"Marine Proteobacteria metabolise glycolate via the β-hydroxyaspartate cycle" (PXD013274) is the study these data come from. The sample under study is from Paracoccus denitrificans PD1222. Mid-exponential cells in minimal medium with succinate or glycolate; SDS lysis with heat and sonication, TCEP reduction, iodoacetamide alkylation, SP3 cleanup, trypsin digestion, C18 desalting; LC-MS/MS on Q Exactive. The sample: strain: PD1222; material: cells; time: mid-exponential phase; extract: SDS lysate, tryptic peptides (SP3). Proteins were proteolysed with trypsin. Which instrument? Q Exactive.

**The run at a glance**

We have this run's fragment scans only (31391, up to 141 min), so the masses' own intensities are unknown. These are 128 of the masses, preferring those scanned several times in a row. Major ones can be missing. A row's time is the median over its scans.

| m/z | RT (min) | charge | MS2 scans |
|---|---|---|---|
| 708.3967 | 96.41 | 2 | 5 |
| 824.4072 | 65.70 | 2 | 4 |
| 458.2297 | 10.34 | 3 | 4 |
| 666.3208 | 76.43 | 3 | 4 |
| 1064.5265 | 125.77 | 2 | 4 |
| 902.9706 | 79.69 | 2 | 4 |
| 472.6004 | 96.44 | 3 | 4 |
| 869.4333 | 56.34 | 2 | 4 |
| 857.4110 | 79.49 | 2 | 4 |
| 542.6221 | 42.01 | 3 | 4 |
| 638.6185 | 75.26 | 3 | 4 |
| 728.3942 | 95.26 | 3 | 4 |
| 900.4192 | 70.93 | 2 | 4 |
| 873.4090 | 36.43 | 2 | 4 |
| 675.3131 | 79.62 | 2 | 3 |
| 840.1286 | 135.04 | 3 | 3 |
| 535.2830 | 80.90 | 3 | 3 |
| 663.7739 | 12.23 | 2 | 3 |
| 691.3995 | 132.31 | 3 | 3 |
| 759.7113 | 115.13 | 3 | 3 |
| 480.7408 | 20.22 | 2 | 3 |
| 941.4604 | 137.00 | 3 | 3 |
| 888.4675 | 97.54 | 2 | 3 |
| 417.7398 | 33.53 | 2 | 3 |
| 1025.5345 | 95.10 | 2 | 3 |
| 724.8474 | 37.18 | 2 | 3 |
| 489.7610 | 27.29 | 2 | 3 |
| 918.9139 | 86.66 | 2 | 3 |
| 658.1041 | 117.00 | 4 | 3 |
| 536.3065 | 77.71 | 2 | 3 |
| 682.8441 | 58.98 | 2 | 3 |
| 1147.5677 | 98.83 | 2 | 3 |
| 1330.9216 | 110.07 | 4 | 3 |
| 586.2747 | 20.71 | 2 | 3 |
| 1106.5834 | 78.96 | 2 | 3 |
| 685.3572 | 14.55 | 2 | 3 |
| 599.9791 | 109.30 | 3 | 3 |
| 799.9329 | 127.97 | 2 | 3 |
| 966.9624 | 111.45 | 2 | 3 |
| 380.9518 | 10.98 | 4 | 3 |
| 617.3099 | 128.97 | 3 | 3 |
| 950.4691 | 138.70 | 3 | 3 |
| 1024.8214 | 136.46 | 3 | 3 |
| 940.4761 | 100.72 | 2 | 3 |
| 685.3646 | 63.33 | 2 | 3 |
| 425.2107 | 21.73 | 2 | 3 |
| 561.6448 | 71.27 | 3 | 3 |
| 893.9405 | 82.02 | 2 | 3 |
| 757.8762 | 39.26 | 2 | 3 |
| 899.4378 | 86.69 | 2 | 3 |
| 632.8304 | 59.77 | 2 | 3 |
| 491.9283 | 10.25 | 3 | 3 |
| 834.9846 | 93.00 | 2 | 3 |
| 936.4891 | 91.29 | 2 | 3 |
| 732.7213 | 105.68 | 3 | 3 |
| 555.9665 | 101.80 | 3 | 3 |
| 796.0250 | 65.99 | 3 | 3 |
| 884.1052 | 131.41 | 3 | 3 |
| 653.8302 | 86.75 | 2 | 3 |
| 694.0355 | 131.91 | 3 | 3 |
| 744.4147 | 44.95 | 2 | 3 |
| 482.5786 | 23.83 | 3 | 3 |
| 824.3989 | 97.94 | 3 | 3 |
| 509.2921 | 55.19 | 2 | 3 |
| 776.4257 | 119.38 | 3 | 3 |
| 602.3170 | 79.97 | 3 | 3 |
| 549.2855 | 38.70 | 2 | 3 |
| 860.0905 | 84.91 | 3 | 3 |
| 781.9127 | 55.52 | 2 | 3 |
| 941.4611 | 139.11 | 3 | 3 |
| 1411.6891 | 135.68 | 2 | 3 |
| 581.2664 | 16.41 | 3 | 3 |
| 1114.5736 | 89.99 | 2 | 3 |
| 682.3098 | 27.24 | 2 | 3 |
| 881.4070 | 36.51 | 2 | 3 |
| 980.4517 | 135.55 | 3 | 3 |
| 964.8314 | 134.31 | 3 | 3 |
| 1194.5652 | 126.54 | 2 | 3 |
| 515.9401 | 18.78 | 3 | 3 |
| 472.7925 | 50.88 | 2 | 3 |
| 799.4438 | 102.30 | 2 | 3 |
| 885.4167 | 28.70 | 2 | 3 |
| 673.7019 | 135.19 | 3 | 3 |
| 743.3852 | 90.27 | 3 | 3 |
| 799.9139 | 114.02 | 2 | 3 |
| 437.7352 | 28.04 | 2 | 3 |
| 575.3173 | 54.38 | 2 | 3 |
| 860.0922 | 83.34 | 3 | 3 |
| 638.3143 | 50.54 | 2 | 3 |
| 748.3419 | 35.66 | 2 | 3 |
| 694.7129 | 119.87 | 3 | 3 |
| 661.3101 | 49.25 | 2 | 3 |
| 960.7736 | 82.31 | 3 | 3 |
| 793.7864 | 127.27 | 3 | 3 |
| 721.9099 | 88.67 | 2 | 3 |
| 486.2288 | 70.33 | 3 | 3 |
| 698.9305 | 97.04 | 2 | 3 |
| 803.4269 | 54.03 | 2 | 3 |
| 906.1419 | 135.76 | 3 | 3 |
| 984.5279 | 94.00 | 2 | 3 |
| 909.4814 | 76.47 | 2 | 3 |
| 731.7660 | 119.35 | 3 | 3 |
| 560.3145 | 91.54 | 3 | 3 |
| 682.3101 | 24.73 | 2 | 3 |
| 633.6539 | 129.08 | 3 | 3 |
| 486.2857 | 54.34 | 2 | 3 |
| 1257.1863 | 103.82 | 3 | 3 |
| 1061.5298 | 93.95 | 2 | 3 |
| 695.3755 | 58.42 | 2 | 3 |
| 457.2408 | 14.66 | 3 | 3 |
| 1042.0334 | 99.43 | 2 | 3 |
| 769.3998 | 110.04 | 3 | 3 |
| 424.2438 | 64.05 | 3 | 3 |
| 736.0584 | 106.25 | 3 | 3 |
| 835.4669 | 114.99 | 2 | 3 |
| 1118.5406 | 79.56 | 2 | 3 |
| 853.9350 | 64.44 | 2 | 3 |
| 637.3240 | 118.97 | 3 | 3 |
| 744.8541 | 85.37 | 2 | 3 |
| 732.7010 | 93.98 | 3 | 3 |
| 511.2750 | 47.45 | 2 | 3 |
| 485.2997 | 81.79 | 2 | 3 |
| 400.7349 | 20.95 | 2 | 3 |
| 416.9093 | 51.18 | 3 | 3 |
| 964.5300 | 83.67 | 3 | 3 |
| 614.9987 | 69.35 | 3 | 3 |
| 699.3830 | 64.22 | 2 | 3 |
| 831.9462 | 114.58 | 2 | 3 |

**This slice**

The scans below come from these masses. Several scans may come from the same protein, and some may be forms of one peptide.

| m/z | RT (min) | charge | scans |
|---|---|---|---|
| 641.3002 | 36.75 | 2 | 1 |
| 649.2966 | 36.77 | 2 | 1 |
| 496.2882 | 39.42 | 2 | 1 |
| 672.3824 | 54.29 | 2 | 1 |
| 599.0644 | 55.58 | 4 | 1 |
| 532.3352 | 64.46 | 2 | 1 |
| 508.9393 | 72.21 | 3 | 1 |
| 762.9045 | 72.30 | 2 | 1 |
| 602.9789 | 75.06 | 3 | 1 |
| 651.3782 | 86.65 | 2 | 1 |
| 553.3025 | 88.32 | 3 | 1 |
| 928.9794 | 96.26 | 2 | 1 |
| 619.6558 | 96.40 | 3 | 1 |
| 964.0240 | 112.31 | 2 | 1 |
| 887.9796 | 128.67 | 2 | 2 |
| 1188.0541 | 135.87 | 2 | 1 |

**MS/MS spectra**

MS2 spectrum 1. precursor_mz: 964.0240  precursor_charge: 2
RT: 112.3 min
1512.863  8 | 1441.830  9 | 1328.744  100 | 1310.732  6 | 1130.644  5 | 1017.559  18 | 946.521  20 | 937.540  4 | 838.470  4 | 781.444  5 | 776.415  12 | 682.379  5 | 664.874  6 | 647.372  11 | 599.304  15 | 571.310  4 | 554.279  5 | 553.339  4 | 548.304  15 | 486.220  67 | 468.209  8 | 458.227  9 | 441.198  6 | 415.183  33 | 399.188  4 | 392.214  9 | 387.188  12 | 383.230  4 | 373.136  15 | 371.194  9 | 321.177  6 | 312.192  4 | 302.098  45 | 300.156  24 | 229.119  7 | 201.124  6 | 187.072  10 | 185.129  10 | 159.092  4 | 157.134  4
Proposed peptides:
  DADIALPTLAGIEVGVASSK | 0.99
From: Glutamine--fructose-6-phosphate aminotransferase [isomerizing] (glmS, A1AZN7)
Annotation: 321.177 [y3], 392.214 [y4], 548.304 [y6], 647.372 [y7], 776.415 [y8], 946.521 [y10], 1017.559 [y11], 1130.644 [y12], 1328.744 [y14], 664.874 [y14^2+], 1441.830 [y15], 1512.863 [y16], 187.072 [b2], 302.098 [b3], 415.183 [b4], 486.220 [b5], 599.304 [b6], 1310.732 [y14-H2O], 468.209 [b5-H2O], 387.188 [a4], 458.227 [a5], 571.310 [a6], 157.134 [internal IA-CO], 185.129 [internal IA], 201.124 [internal DI-CO], 229.119 [internal DI], 300.156 [internal ADI], 312.192 [internal LPT], 371.194 [internal ADIA], 383.230 [internal ALPT]

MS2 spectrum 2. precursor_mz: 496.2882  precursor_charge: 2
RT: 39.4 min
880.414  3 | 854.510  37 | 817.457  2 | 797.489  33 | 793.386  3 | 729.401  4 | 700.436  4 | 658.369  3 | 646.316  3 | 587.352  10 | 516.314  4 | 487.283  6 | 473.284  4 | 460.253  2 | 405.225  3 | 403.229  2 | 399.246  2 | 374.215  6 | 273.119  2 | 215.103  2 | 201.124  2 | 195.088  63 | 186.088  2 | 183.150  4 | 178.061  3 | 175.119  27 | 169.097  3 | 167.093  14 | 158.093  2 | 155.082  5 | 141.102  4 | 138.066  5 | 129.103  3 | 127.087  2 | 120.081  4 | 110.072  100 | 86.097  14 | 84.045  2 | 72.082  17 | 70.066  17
Proposed peptides:
  HGPIALIDR | 0.99
From: Glutamine--fructose-6-phosphate aminotransferase [isomerizing] (glmS, A1AZN7)
Annotation: 175.119 [y1], 403.229 [y3], 516.314 [y4], 587.352 [y5], 700.436 [y6], 797.489 [y7], 399.246 [y7^2+], 854.510 [y8], 195.088 [b2], 405.225 [b4], 817.457 [b8], 158.093 [y1-NH3], 273.119 [y2-NH3], 167.093 [a2], 487.283 [precursor-H2O^2+], 127.087 [internal GP-CO], 155.082 [internal GP], 70.066 [imm(P)], 86.097 [imm(L/I)], 110.072 [imm(H)]
Probably co-isolated: ISFGEGVER, charge 2, m/z 497.25; its peaks: 201.124 [b2], 460.253 [y4], 646.316 [y6], 793.386 [y7], 880.414 [y8]

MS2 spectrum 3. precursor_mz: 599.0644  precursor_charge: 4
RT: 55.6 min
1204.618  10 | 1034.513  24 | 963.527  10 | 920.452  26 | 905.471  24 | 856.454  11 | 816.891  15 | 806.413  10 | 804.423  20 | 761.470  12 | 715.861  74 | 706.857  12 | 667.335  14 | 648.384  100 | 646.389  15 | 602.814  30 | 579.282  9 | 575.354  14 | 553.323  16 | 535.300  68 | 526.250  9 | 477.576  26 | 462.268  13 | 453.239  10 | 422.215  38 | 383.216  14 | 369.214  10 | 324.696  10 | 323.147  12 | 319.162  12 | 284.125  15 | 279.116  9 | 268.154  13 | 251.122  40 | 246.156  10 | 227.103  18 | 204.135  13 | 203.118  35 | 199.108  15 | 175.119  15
Proposed peptides:
  HGQVLLISDPEGLETGGHGIHAR | 0.99
From: Glutamine--fructose-6-phosphate aminotransferase [isomerizing] (glmS, A1AZN7)
Annotation: 175.119 [y1], 246.156 [y2], 383.216 [y3], 553.323 [y5], 804.423 [y8], 905.471 [y9], 453.239 [y9^2+], 1034.513 [y10], 1204.618 [y12], 602.814 [y12^2+], 667.335 [y13^2+], 715.861 [y14^2+], 477.576 [y14^3+], 816.891 [y16^2+], 323.147 [b3], 422.215 [b4], 535.300 [b5], 268.154 [b5^2+], 648.384 [b6], 324.696 [b6^2+], 761.470 [b7], 963.527 [b9], 706.857 [y14-H2O^2+], 199.108 [internal PE-CO], 227.103 [internal PE], 284.125 [internal PEG], 526.250 [internal PEGLE]

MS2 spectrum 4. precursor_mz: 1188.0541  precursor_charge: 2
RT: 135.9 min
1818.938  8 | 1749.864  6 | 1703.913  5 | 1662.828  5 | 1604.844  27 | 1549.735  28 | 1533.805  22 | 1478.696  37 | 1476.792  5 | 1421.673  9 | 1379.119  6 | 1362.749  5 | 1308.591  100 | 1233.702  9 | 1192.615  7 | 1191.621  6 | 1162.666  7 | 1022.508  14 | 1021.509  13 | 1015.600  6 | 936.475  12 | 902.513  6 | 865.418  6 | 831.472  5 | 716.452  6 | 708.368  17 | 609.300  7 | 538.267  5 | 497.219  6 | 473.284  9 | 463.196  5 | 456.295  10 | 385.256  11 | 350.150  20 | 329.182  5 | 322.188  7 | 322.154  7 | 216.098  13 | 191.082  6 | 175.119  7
Proposed peptides:
  YWFESLAGLPC(+57.02)DLDVASEFR | 0.99
From: Glutamine--fructose-6-phosphate aminotransferase [isomerizing] (glmS, A1AZN7)
Annotation: 175.119 [y1], 322.188 [y2], 538.267 [y4], 609.300 [y5], 708.368 [y6], 936.475 [y8], 1308.591 [y11], 1421.673 [y12], 1478.696 [y13], 1549.735 [y14], 1662.828 [y15], 1749.864 [y16], 350.150 [b2], 497.219 [b3], 322.154 [a2], 463.196 [internal WFE]
Probably co-isolated: TNLEAYIANNDRDSNETDNAFGIGVNYDLGGAR, charge 3, m/z 1187.22; its peaks: 216.098 [b2], 329.182 [b3], 473.284 [y5], 865.418 [y8], 1021.509 [y10], 1191.621 [y12]

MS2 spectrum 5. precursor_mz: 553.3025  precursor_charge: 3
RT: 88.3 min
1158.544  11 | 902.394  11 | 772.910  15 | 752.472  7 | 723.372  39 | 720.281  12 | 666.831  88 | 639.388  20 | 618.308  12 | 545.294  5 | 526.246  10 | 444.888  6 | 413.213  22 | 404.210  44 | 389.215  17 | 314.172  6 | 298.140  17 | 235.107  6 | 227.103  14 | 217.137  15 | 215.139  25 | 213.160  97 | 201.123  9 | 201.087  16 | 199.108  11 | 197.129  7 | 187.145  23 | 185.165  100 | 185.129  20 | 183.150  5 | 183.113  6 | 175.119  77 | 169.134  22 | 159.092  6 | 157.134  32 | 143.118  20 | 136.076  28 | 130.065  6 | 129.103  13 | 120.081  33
Proposed peptides:
  IVLPEALDFRDVDR | 0.99
From: Glutamine--fructose-6-phosphate aminotransferase [isomerizing] (glmS, A1AZN7)
Annotation: 175.119 [y1], 389.215 [y3], 404.210 [y6^2+], 618.308 [y10^2+], 666.831 [y11^2+], 444.888 [y11^3+], 723.372 [y12^2+], 772.910 [y13^2+], 213.160 [b2], 185.165 [a2], 157.134 [internal AL-CO], 185.129 [internal AL], 199.108 [internal PE-CO], 201.087 [internal EA], 227.103 [internal PE], 298.140 [internal PEA], 314.172 [internal EAL], 120.081 [imm(F)]

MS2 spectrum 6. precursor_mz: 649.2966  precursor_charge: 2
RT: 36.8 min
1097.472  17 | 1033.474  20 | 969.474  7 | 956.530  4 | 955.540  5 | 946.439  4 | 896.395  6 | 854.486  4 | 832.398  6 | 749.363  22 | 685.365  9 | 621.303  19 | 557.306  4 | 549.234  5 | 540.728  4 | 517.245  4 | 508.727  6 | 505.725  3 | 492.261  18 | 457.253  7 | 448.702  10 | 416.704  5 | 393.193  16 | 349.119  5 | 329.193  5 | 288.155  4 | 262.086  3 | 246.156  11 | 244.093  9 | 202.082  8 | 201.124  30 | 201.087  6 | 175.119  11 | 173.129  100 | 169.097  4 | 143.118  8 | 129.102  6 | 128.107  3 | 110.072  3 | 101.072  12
Proposed peptides:
  TVSNM(+15.99)QEVM(+15.99)AR | 0.99
From: Glutamine--fructose-6-phosphate aminotransferase [isomerizing] (glmS, A1AZN7)
Annotation: 175.119 [y1], 246.156 [y2], 393.193 [y3], 492.261 [y4], 621.303 [y5], 749.363 [y6], 896.395 [y7], 448.702 [y7^2+], 505.725 [y8^2+], 1097.472 [y9], 201.124 [b2], 288.155 [b3], 549.234 [b5], 329.193 [y3-CH4SO], 557.306 [y5-CH4SO], 685.365 [y6-CH4SO], 832.398 [y7-CH4SO], 416.704 [y7-CH4SO^2+], 946.439 [y8-CH4SO], 1033.474 [y9-CH4SO], 540.728 [y9-NH3^2+], 173.129 [a2], 202.082 [internal SN], 262.086 [internal NM(+15.99)], 349.119 [internal SNM(+15.99)], 101.072 [imm(Q)]

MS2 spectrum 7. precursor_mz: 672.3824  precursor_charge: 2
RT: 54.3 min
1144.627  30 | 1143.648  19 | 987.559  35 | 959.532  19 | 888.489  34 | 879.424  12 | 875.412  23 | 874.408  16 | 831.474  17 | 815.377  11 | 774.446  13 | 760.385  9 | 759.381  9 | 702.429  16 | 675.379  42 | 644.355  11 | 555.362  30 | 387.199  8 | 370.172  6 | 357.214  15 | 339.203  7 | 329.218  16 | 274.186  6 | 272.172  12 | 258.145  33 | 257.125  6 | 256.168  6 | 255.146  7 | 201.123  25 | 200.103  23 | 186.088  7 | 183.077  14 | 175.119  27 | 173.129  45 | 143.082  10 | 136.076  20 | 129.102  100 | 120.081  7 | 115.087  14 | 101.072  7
Proposed peptides:
  TVGVVNVGTSAIAR | 0.90
From: Glutamine--fructose-6-phosphate aminotransferase [isomerizing] (glmS, A1AZN7)
Annotation: 175.119 [y1], 675.379 [y7], 774.446 [y8], 888.489 [y9], 987.559 [y10], 1143.648 [y12], 201.123 [b2], 258.145 [b3], 357.214 [b4], 339.203 [b4-H2O], 173.129 [a2], 329.218 [a4], 256.168 [internal VGV]

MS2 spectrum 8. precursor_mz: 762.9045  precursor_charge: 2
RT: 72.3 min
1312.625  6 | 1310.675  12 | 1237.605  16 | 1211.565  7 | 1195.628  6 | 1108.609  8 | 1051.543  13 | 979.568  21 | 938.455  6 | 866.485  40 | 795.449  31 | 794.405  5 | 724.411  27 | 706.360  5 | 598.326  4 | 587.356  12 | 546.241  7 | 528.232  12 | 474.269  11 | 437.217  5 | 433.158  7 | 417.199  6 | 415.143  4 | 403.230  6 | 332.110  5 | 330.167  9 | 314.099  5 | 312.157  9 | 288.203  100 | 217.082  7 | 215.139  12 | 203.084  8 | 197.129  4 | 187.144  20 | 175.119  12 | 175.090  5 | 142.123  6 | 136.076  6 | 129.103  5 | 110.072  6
Proposed peptides:
  LTDSELAAHLADLR | 0.99
From: Glutamine--fructose-6-phosphate aminotransferase [isomerizing] (glmS, A1AZN7)
Annotation: 175.119 [y1], 288.203 [y2], 403.230 [y3], 474.269 [y4], 587.356 [y5], 724.411 [y6], 795.449 [y7], 866.485 [y8], 979.568 [y9], 1108.609 [y10], 598.326 [y11^2+], 1310.675 [y12], 706.360 [y13^2+], 215.139 [b2], 330.167 [b3], 417.199 [b4], 546.241 [b5], 938.455 [b9], 1051.543 [b10], 1237.605 [b12], 197.129 [b2-H2O], 312.157 [b3-H2O], 528.232 [b5-H2O], 187.144 [a2], 217.082 [internal TD], 314.099 [internal DSE-H2O], 332.110 [internal DSE], 433.158 [internal TDSE], 437.217 [internal HLAD], 110.072 [imm(H)]

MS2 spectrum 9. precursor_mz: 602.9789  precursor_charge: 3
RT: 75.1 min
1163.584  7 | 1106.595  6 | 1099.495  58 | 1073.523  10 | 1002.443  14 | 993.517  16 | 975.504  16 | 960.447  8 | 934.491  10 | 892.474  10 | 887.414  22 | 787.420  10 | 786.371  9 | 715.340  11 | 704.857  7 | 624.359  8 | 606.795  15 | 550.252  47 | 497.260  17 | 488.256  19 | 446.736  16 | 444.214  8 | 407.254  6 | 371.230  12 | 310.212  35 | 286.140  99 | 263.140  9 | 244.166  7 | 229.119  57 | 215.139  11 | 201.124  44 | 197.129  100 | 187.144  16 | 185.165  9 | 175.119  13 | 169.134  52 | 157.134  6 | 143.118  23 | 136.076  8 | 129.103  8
Proposed peptides:
  LTLVGC(+57.02)GTAFYAAHVAR | 0.90
From: Glutamine--fructose-6-phosphate aminotransferase [isomerizing] (glmS, A1AZN7)
Annotation: 175.119 [y1], 624.359 [y6], 787.420 [y7], 934.491 [y8], 1163.584 [y11], 215.139 [b2], 197.129 [b2-H2O], 310.212 [b3-H2O], 187.144 [a2], 371.230 [internal TLVG], 136.076 [imm(Y)]

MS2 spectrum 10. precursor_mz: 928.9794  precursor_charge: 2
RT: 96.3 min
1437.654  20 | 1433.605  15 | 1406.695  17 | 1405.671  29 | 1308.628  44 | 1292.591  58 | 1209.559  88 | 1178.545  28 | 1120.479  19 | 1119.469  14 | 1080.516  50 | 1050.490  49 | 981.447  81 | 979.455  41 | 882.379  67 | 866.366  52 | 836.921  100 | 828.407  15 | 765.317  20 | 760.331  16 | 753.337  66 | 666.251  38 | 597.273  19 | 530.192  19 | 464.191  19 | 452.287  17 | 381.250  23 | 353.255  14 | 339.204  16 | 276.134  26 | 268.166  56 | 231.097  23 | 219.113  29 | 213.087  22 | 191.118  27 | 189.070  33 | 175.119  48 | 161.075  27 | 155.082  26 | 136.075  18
Proposed peptides:
  ALPGLLNQALTVSDEC(+57.02)R | 0.99
From: Glutamine--fructose-6-phosphate aminotransferase [isomerizing] (glmS, A1AZN7)
Annotation: 175.119 [y1], 464.191 [y3], 666.251 [y5], 765.317 [y6], 866.366 [y7], 979.455 [y8], 1050.490 [y9], 1178.545 [y10], 1292.591 [y11], 1405.671 [y12], 836.921 [y15^2+], 339.204 [b4], 452.287 [b5], 828.407 [y15-NH3^2+], 268.166 [internal LPG], 381.250 [internal LPGL]
Probably co-isolated: GMETEVEVVEGMQFDR, charge 2, m/z 928.41; its peaks: 189.070 [b2], 753.337 [y6], 882.379 [y7], 981.447 [y8], 1080.516 [y9], 1209.559 [y10], 1308.628 [y11]

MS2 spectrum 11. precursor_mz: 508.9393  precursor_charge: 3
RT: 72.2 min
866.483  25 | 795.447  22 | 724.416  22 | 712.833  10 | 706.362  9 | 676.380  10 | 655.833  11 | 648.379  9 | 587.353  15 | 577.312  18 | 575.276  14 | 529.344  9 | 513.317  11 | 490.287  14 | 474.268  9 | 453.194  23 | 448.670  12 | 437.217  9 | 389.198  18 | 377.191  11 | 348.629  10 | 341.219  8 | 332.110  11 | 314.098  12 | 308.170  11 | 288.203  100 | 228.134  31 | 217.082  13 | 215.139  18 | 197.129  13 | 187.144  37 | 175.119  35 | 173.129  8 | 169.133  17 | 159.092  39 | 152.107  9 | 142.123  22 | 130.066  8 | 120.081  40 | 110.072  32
Same neutral mass as scan 8, in a different charge state and at about the same time. Shared peaks include scan 8's y1, y2, y4, y5, y6, y7, y8 and y13^2+.
Proposed peptides:
  LTDSELAAHLADLR | 0.99
From: Glutamine--fructose-6-phosphate aminotransferase [isomerizing] (glmS, A1AZN7)
Annotation: 175.119 [y1], 288.203 [y2], 474.268 [y4], 587.353 [y5], 724.416 [y6], 795.447 [y7], 866.483 [y8], 490.287 [y9^2+], 655.833 [y12^2+], 706.362 [y13^2+], 215.139 [b2], 197.129 [b2-H2O], 187.144 [a2], 217.082 [internal TD], 314.098 [internal DSE-H2O], 332.110 [internal DSE], 437.217 [internal HLAD], 110.072 [imm(H)]

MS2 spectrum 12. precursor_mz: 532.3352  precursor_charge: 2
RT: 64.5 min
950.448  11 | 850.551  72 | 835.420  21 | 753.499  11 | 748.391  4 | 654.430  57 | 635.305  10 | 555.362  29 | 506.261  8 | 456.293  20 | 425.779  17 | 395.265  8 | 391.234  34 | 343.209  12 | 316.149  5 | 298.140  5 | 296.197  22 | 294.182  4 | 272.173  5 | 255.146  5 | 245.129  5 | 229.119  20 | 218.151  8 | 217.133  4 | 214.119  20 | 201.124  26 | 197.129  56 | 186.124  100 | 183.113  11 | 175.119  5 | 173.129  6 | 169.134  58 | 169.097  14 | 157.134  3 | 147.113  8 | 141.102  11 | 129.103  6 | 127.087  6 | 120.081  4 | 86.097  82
Proposed peptides:
  NVPVVVLAPR | 0.99
From: Glutamine--fructose-6-phosphate aminotransferase [isomerizing] (glmS, A1AZN7)
Annotation: 175.119 [y1], 272.173 [y2], 343.209 [y3], 456.293 [y4], 555.362 [y5], 654.430 [y6], 753.499 [y7], 850.551 [y8], 425.779 [y8^2+], 214.119 [b2], 255.146 [y2-NH3], 186.124 [a2], 141.102 [internal AP-CO], 169.097 [internal AP], 169.134 [internal VP-CO], 197.129 [internal VP], 296.197 [internal VPV], 395.265 [internal VPVV], 86.097 [imm(L/I)]

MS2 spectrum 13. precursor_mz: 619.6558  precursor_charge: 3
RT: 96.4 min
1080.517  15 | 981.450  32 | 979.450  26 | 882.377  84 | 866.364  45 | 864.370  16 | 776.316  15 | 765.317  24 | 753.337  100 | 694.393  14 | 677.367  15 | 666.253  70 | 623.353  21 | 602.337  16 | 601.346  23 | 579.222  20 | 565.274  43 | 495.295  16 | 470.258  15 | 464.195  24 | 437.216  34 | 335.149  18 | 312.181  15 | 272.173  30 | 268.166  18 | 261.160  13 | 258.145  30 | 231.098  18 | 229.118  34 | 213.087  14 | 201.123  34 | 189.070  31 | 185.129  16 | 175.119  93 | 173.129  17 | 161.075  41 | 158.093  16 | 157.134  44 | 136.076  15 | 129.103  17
Same neutral mass as scan 10, in a different charge state and at about the same time. Recurring here: scan 10's y1, y3, y5, y6, y7 and y8.
Proposed peptides:
  ALPGLLNQALTVSDEC(+57.02)R | 0.99
From: Glutamine--fructose-6-phosphate aminotransferase [isomerizing] (glmS, A1AZN7)
Annotation: 175.119 [y1], 335.149 [y2], 464.195 [y3], 579.222 [y4], 666.253 [y5], 765.317 [y6], 866.364 [y7], 979.450 [y8], 185.129 [b2], 158.093 [y1-NH3], 157.134 [a2], 268.166 [internal LPG], 495.295 [internal PGLLN], 623.353 [internal PGLLNQ]
Probably co-isolated: GMETEVEVVEGMQFDR, charge 3, m/z 619.28; its peaks: 189.070 [b2], 437.216 [y3], 565.274 [y4], 753.337 [y6], 776.316 [b7], 882.377 [y7], 981.450 [y8], 1080.517 [y9]

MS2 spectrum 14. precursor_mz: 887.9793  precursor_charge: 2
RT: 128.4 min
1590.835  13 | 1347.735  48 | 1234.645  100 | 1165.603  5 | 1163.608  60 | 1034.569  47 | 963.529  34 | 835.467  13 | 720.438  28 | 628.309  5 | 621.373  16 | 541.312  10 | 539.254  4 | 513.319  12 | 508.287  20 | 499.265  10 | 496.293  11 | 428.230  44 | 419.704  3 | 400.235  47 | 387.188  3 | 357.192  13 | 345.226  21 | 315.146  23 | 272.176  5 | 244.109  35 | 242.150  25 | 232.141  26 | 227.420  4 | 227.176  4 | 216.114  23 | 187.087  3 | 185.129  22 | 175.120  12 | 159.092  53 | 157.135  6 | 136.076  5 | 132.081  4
Proposed peptides:
  LAGWLAEAQDVLYLGR | 0.99
From: Glutamine--fructose-6-phosphate aminotransferase [isomerizing] (glmS, A1AZN7)
Annotation: 175.120 [y1], 232.141 [y2], 345.226 [y3], 508.287 [y4], 621.373 [y5], 720.438 [y6], 835.467 [y7], 963.529 [y8], 1034.569 [y9], 1163.608 [y10], 1234.645 [y11], 1347.735 [y12], 1590.835 [y14], 185.129 [b2], 242.150 [b3], 428.230 [b4], 541.312 [b5], 157.135 [a2], 400.235 [a4], 513.319 [a5], 216.114 [internal GW-CO], 244.109 [internal GW], 315.146 [internal AGW], 357.192 [internal GWL], 136.076 [imm(Y)], 159.092 [imm(W)]

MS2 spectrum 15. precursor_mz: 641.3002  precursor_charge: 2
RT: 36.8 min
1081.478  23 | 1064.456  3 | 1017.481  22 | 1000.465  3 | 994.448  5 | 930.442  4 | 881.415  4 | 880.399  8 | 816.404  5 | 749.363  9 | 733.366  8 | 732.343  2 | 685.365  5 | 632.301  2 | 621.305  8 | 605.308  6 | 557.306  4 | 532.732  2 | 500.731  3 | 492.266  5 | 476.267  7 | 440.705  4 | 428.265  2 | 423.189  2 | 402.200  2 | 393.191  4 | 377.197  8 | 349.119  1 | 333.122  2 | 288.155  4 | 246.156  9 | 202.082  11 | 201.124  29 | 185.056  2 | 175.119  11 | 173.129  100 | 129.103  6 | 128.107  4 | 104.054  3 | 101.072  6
Relative to scan 6, this peptide measures about 15.99 Da lighter. Shared peaks include scan 6's b2, b3, y1 and y2. Shifted by that mass: scan 6's y3 to 377.197, y4 to 476.267, y5 to 605.308, y6 to 733.366, y7 to 880.399.
Proposed peptides:
  TVSNM(+15.99)QEVMAR | 0.55
  TVSNMQEVM(+15.99)AR | 0.45
These differ only in where the modification sits.
From: Glutamine--fructose-6-phosphate aminotransferase [isomerizing] (glmS, A1AZN7)
Annotation for the first candidate: 175.119 [y1], 246.156 [y2], 377.197 [y3], 476.267 [y4], 605.308 [y5], 733.366 [y6], 880.399 [y7], 440.705 [y7^2+], 994.448 [y8], 1081.478 [y9], 201.124 [b2], 288.155 [b3], 402.200 [b4], 816.404 [y7-CH4SO], 930.442 [y8-CH4SO], 1017.481 [y9-CH4SO], 1064.456 [y9-NH3], 532.732 [y9-NH3^2+], 173.129 [a2], 632.301 [precursor-H2O^2+], 202.082 [internal SN], 349.119 [internal SNM(+15.99)], 101.072 [imm(Q)], 104.054 [imm(M)]

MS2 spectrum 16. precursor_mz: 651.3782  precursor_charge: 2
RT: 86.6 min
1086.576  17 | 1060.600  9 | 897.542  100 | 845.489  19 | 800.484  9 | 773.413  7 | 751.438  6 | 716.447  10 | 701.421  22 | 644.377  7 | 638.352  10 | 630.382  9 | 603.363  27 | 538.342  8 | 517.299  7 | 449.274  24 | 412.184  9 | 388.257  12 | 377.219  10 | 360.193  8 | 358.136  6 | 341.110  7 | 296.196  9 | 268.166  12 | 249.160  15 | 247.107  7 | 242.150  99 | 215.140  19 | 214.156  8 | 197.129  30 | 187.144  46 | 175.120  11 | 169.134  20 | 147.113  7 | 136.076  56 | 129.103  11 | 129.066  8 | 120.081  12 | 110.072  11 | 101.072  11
Proposed peptides:
  GALYPVALEGALK | 0.99
From: Glutamine--fructose-6-phosphate aminotransferase [isomerizing] (glmS, A1AZN7)
Annotation: 147.113 [y1], 388.257 [y4], 517.299 [y5], 630.382 [y6], 701.421 [y7], 800.484 [y8], 897.542 [y9], 449.274 [y9^2+], 1060.600 [y10], 129.066 [b2], 242.150 [b3], 129.103 [y1-H2O], 101.072 [a2], 214.156 [a3], 169.134 [internal PV-CO], 197.129 [internal PV], 268.166 [internal PVA], 360.193 [internal YPV], 136.076 [imm(Y)]
Probably co-isolated: AGDNVEIPAFLR, charge 2, m/z 651.35; its peaks: 175.120 [y1], 358.136 [b4], 603.363 [y5], 716.447 [y6], 845.489 [y7]

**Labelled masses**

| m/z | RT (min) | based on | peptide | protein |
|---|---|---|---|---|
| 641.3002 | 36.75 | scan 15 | TVSNM(+15.99)QEVMAR (site uncertain) | glmS |
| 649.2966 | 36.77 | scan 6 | TVSNM(+15.99)QEVM(+15.99)AR | glmS |
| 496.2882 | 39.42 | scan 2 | HGPIALIDR | glmS |
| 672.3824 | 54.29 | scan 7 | TVGVVNVGTSAIAR | glmS |
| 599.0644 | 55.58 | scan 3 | HGQVLLISDPEGLETGGHGIHAR | glmS |
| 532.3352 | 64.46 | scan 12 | NVPVVVLAPR | glmS |
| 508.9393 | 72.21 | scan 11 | LTDSELAAHLADLR | glmS |
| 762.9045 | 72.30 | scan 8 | LTDSELAAHLADLR | glmS |
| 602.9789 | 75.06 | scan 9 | LTLVGC(+57.02)GTAFYAAHVAR | glmS |
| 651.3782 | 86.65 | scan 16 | GALYPVALEGALK | glmS |
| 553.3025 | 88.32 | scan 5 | IVLPEALDFRDVDR | glmS |
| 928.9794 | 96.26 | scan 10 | ALPGLLNQALTVSDEC(+57.02)R | glmS |
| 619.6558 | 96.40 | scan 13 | ALPGLLNQALTVSDEC(+57.02)R | glmS |
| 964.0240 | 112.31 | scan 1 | DADIALPTLAGIEVGVASSK | glmS |
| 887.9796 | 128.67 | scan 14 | LAGWLAEAQDVLYLGR | glmS |
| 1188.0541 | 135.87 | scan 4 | YWFESLAGLPC(+57.02)DLDVASEFR | glmS |

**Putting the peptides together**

- Scans 1, 2, 3, 4, 5, 6, 7, 8, 9, 10, 11, 12, 13, 14, 15 and 16: 13 peptides of Glutamine--fructose-6-phosphate aminotransferase [isomerizing] (glmS, A1AZN7). These scans cover residues 277-327, 365-398, 421-451, 453-481, 500-518 and 525-558 of its 605 residues.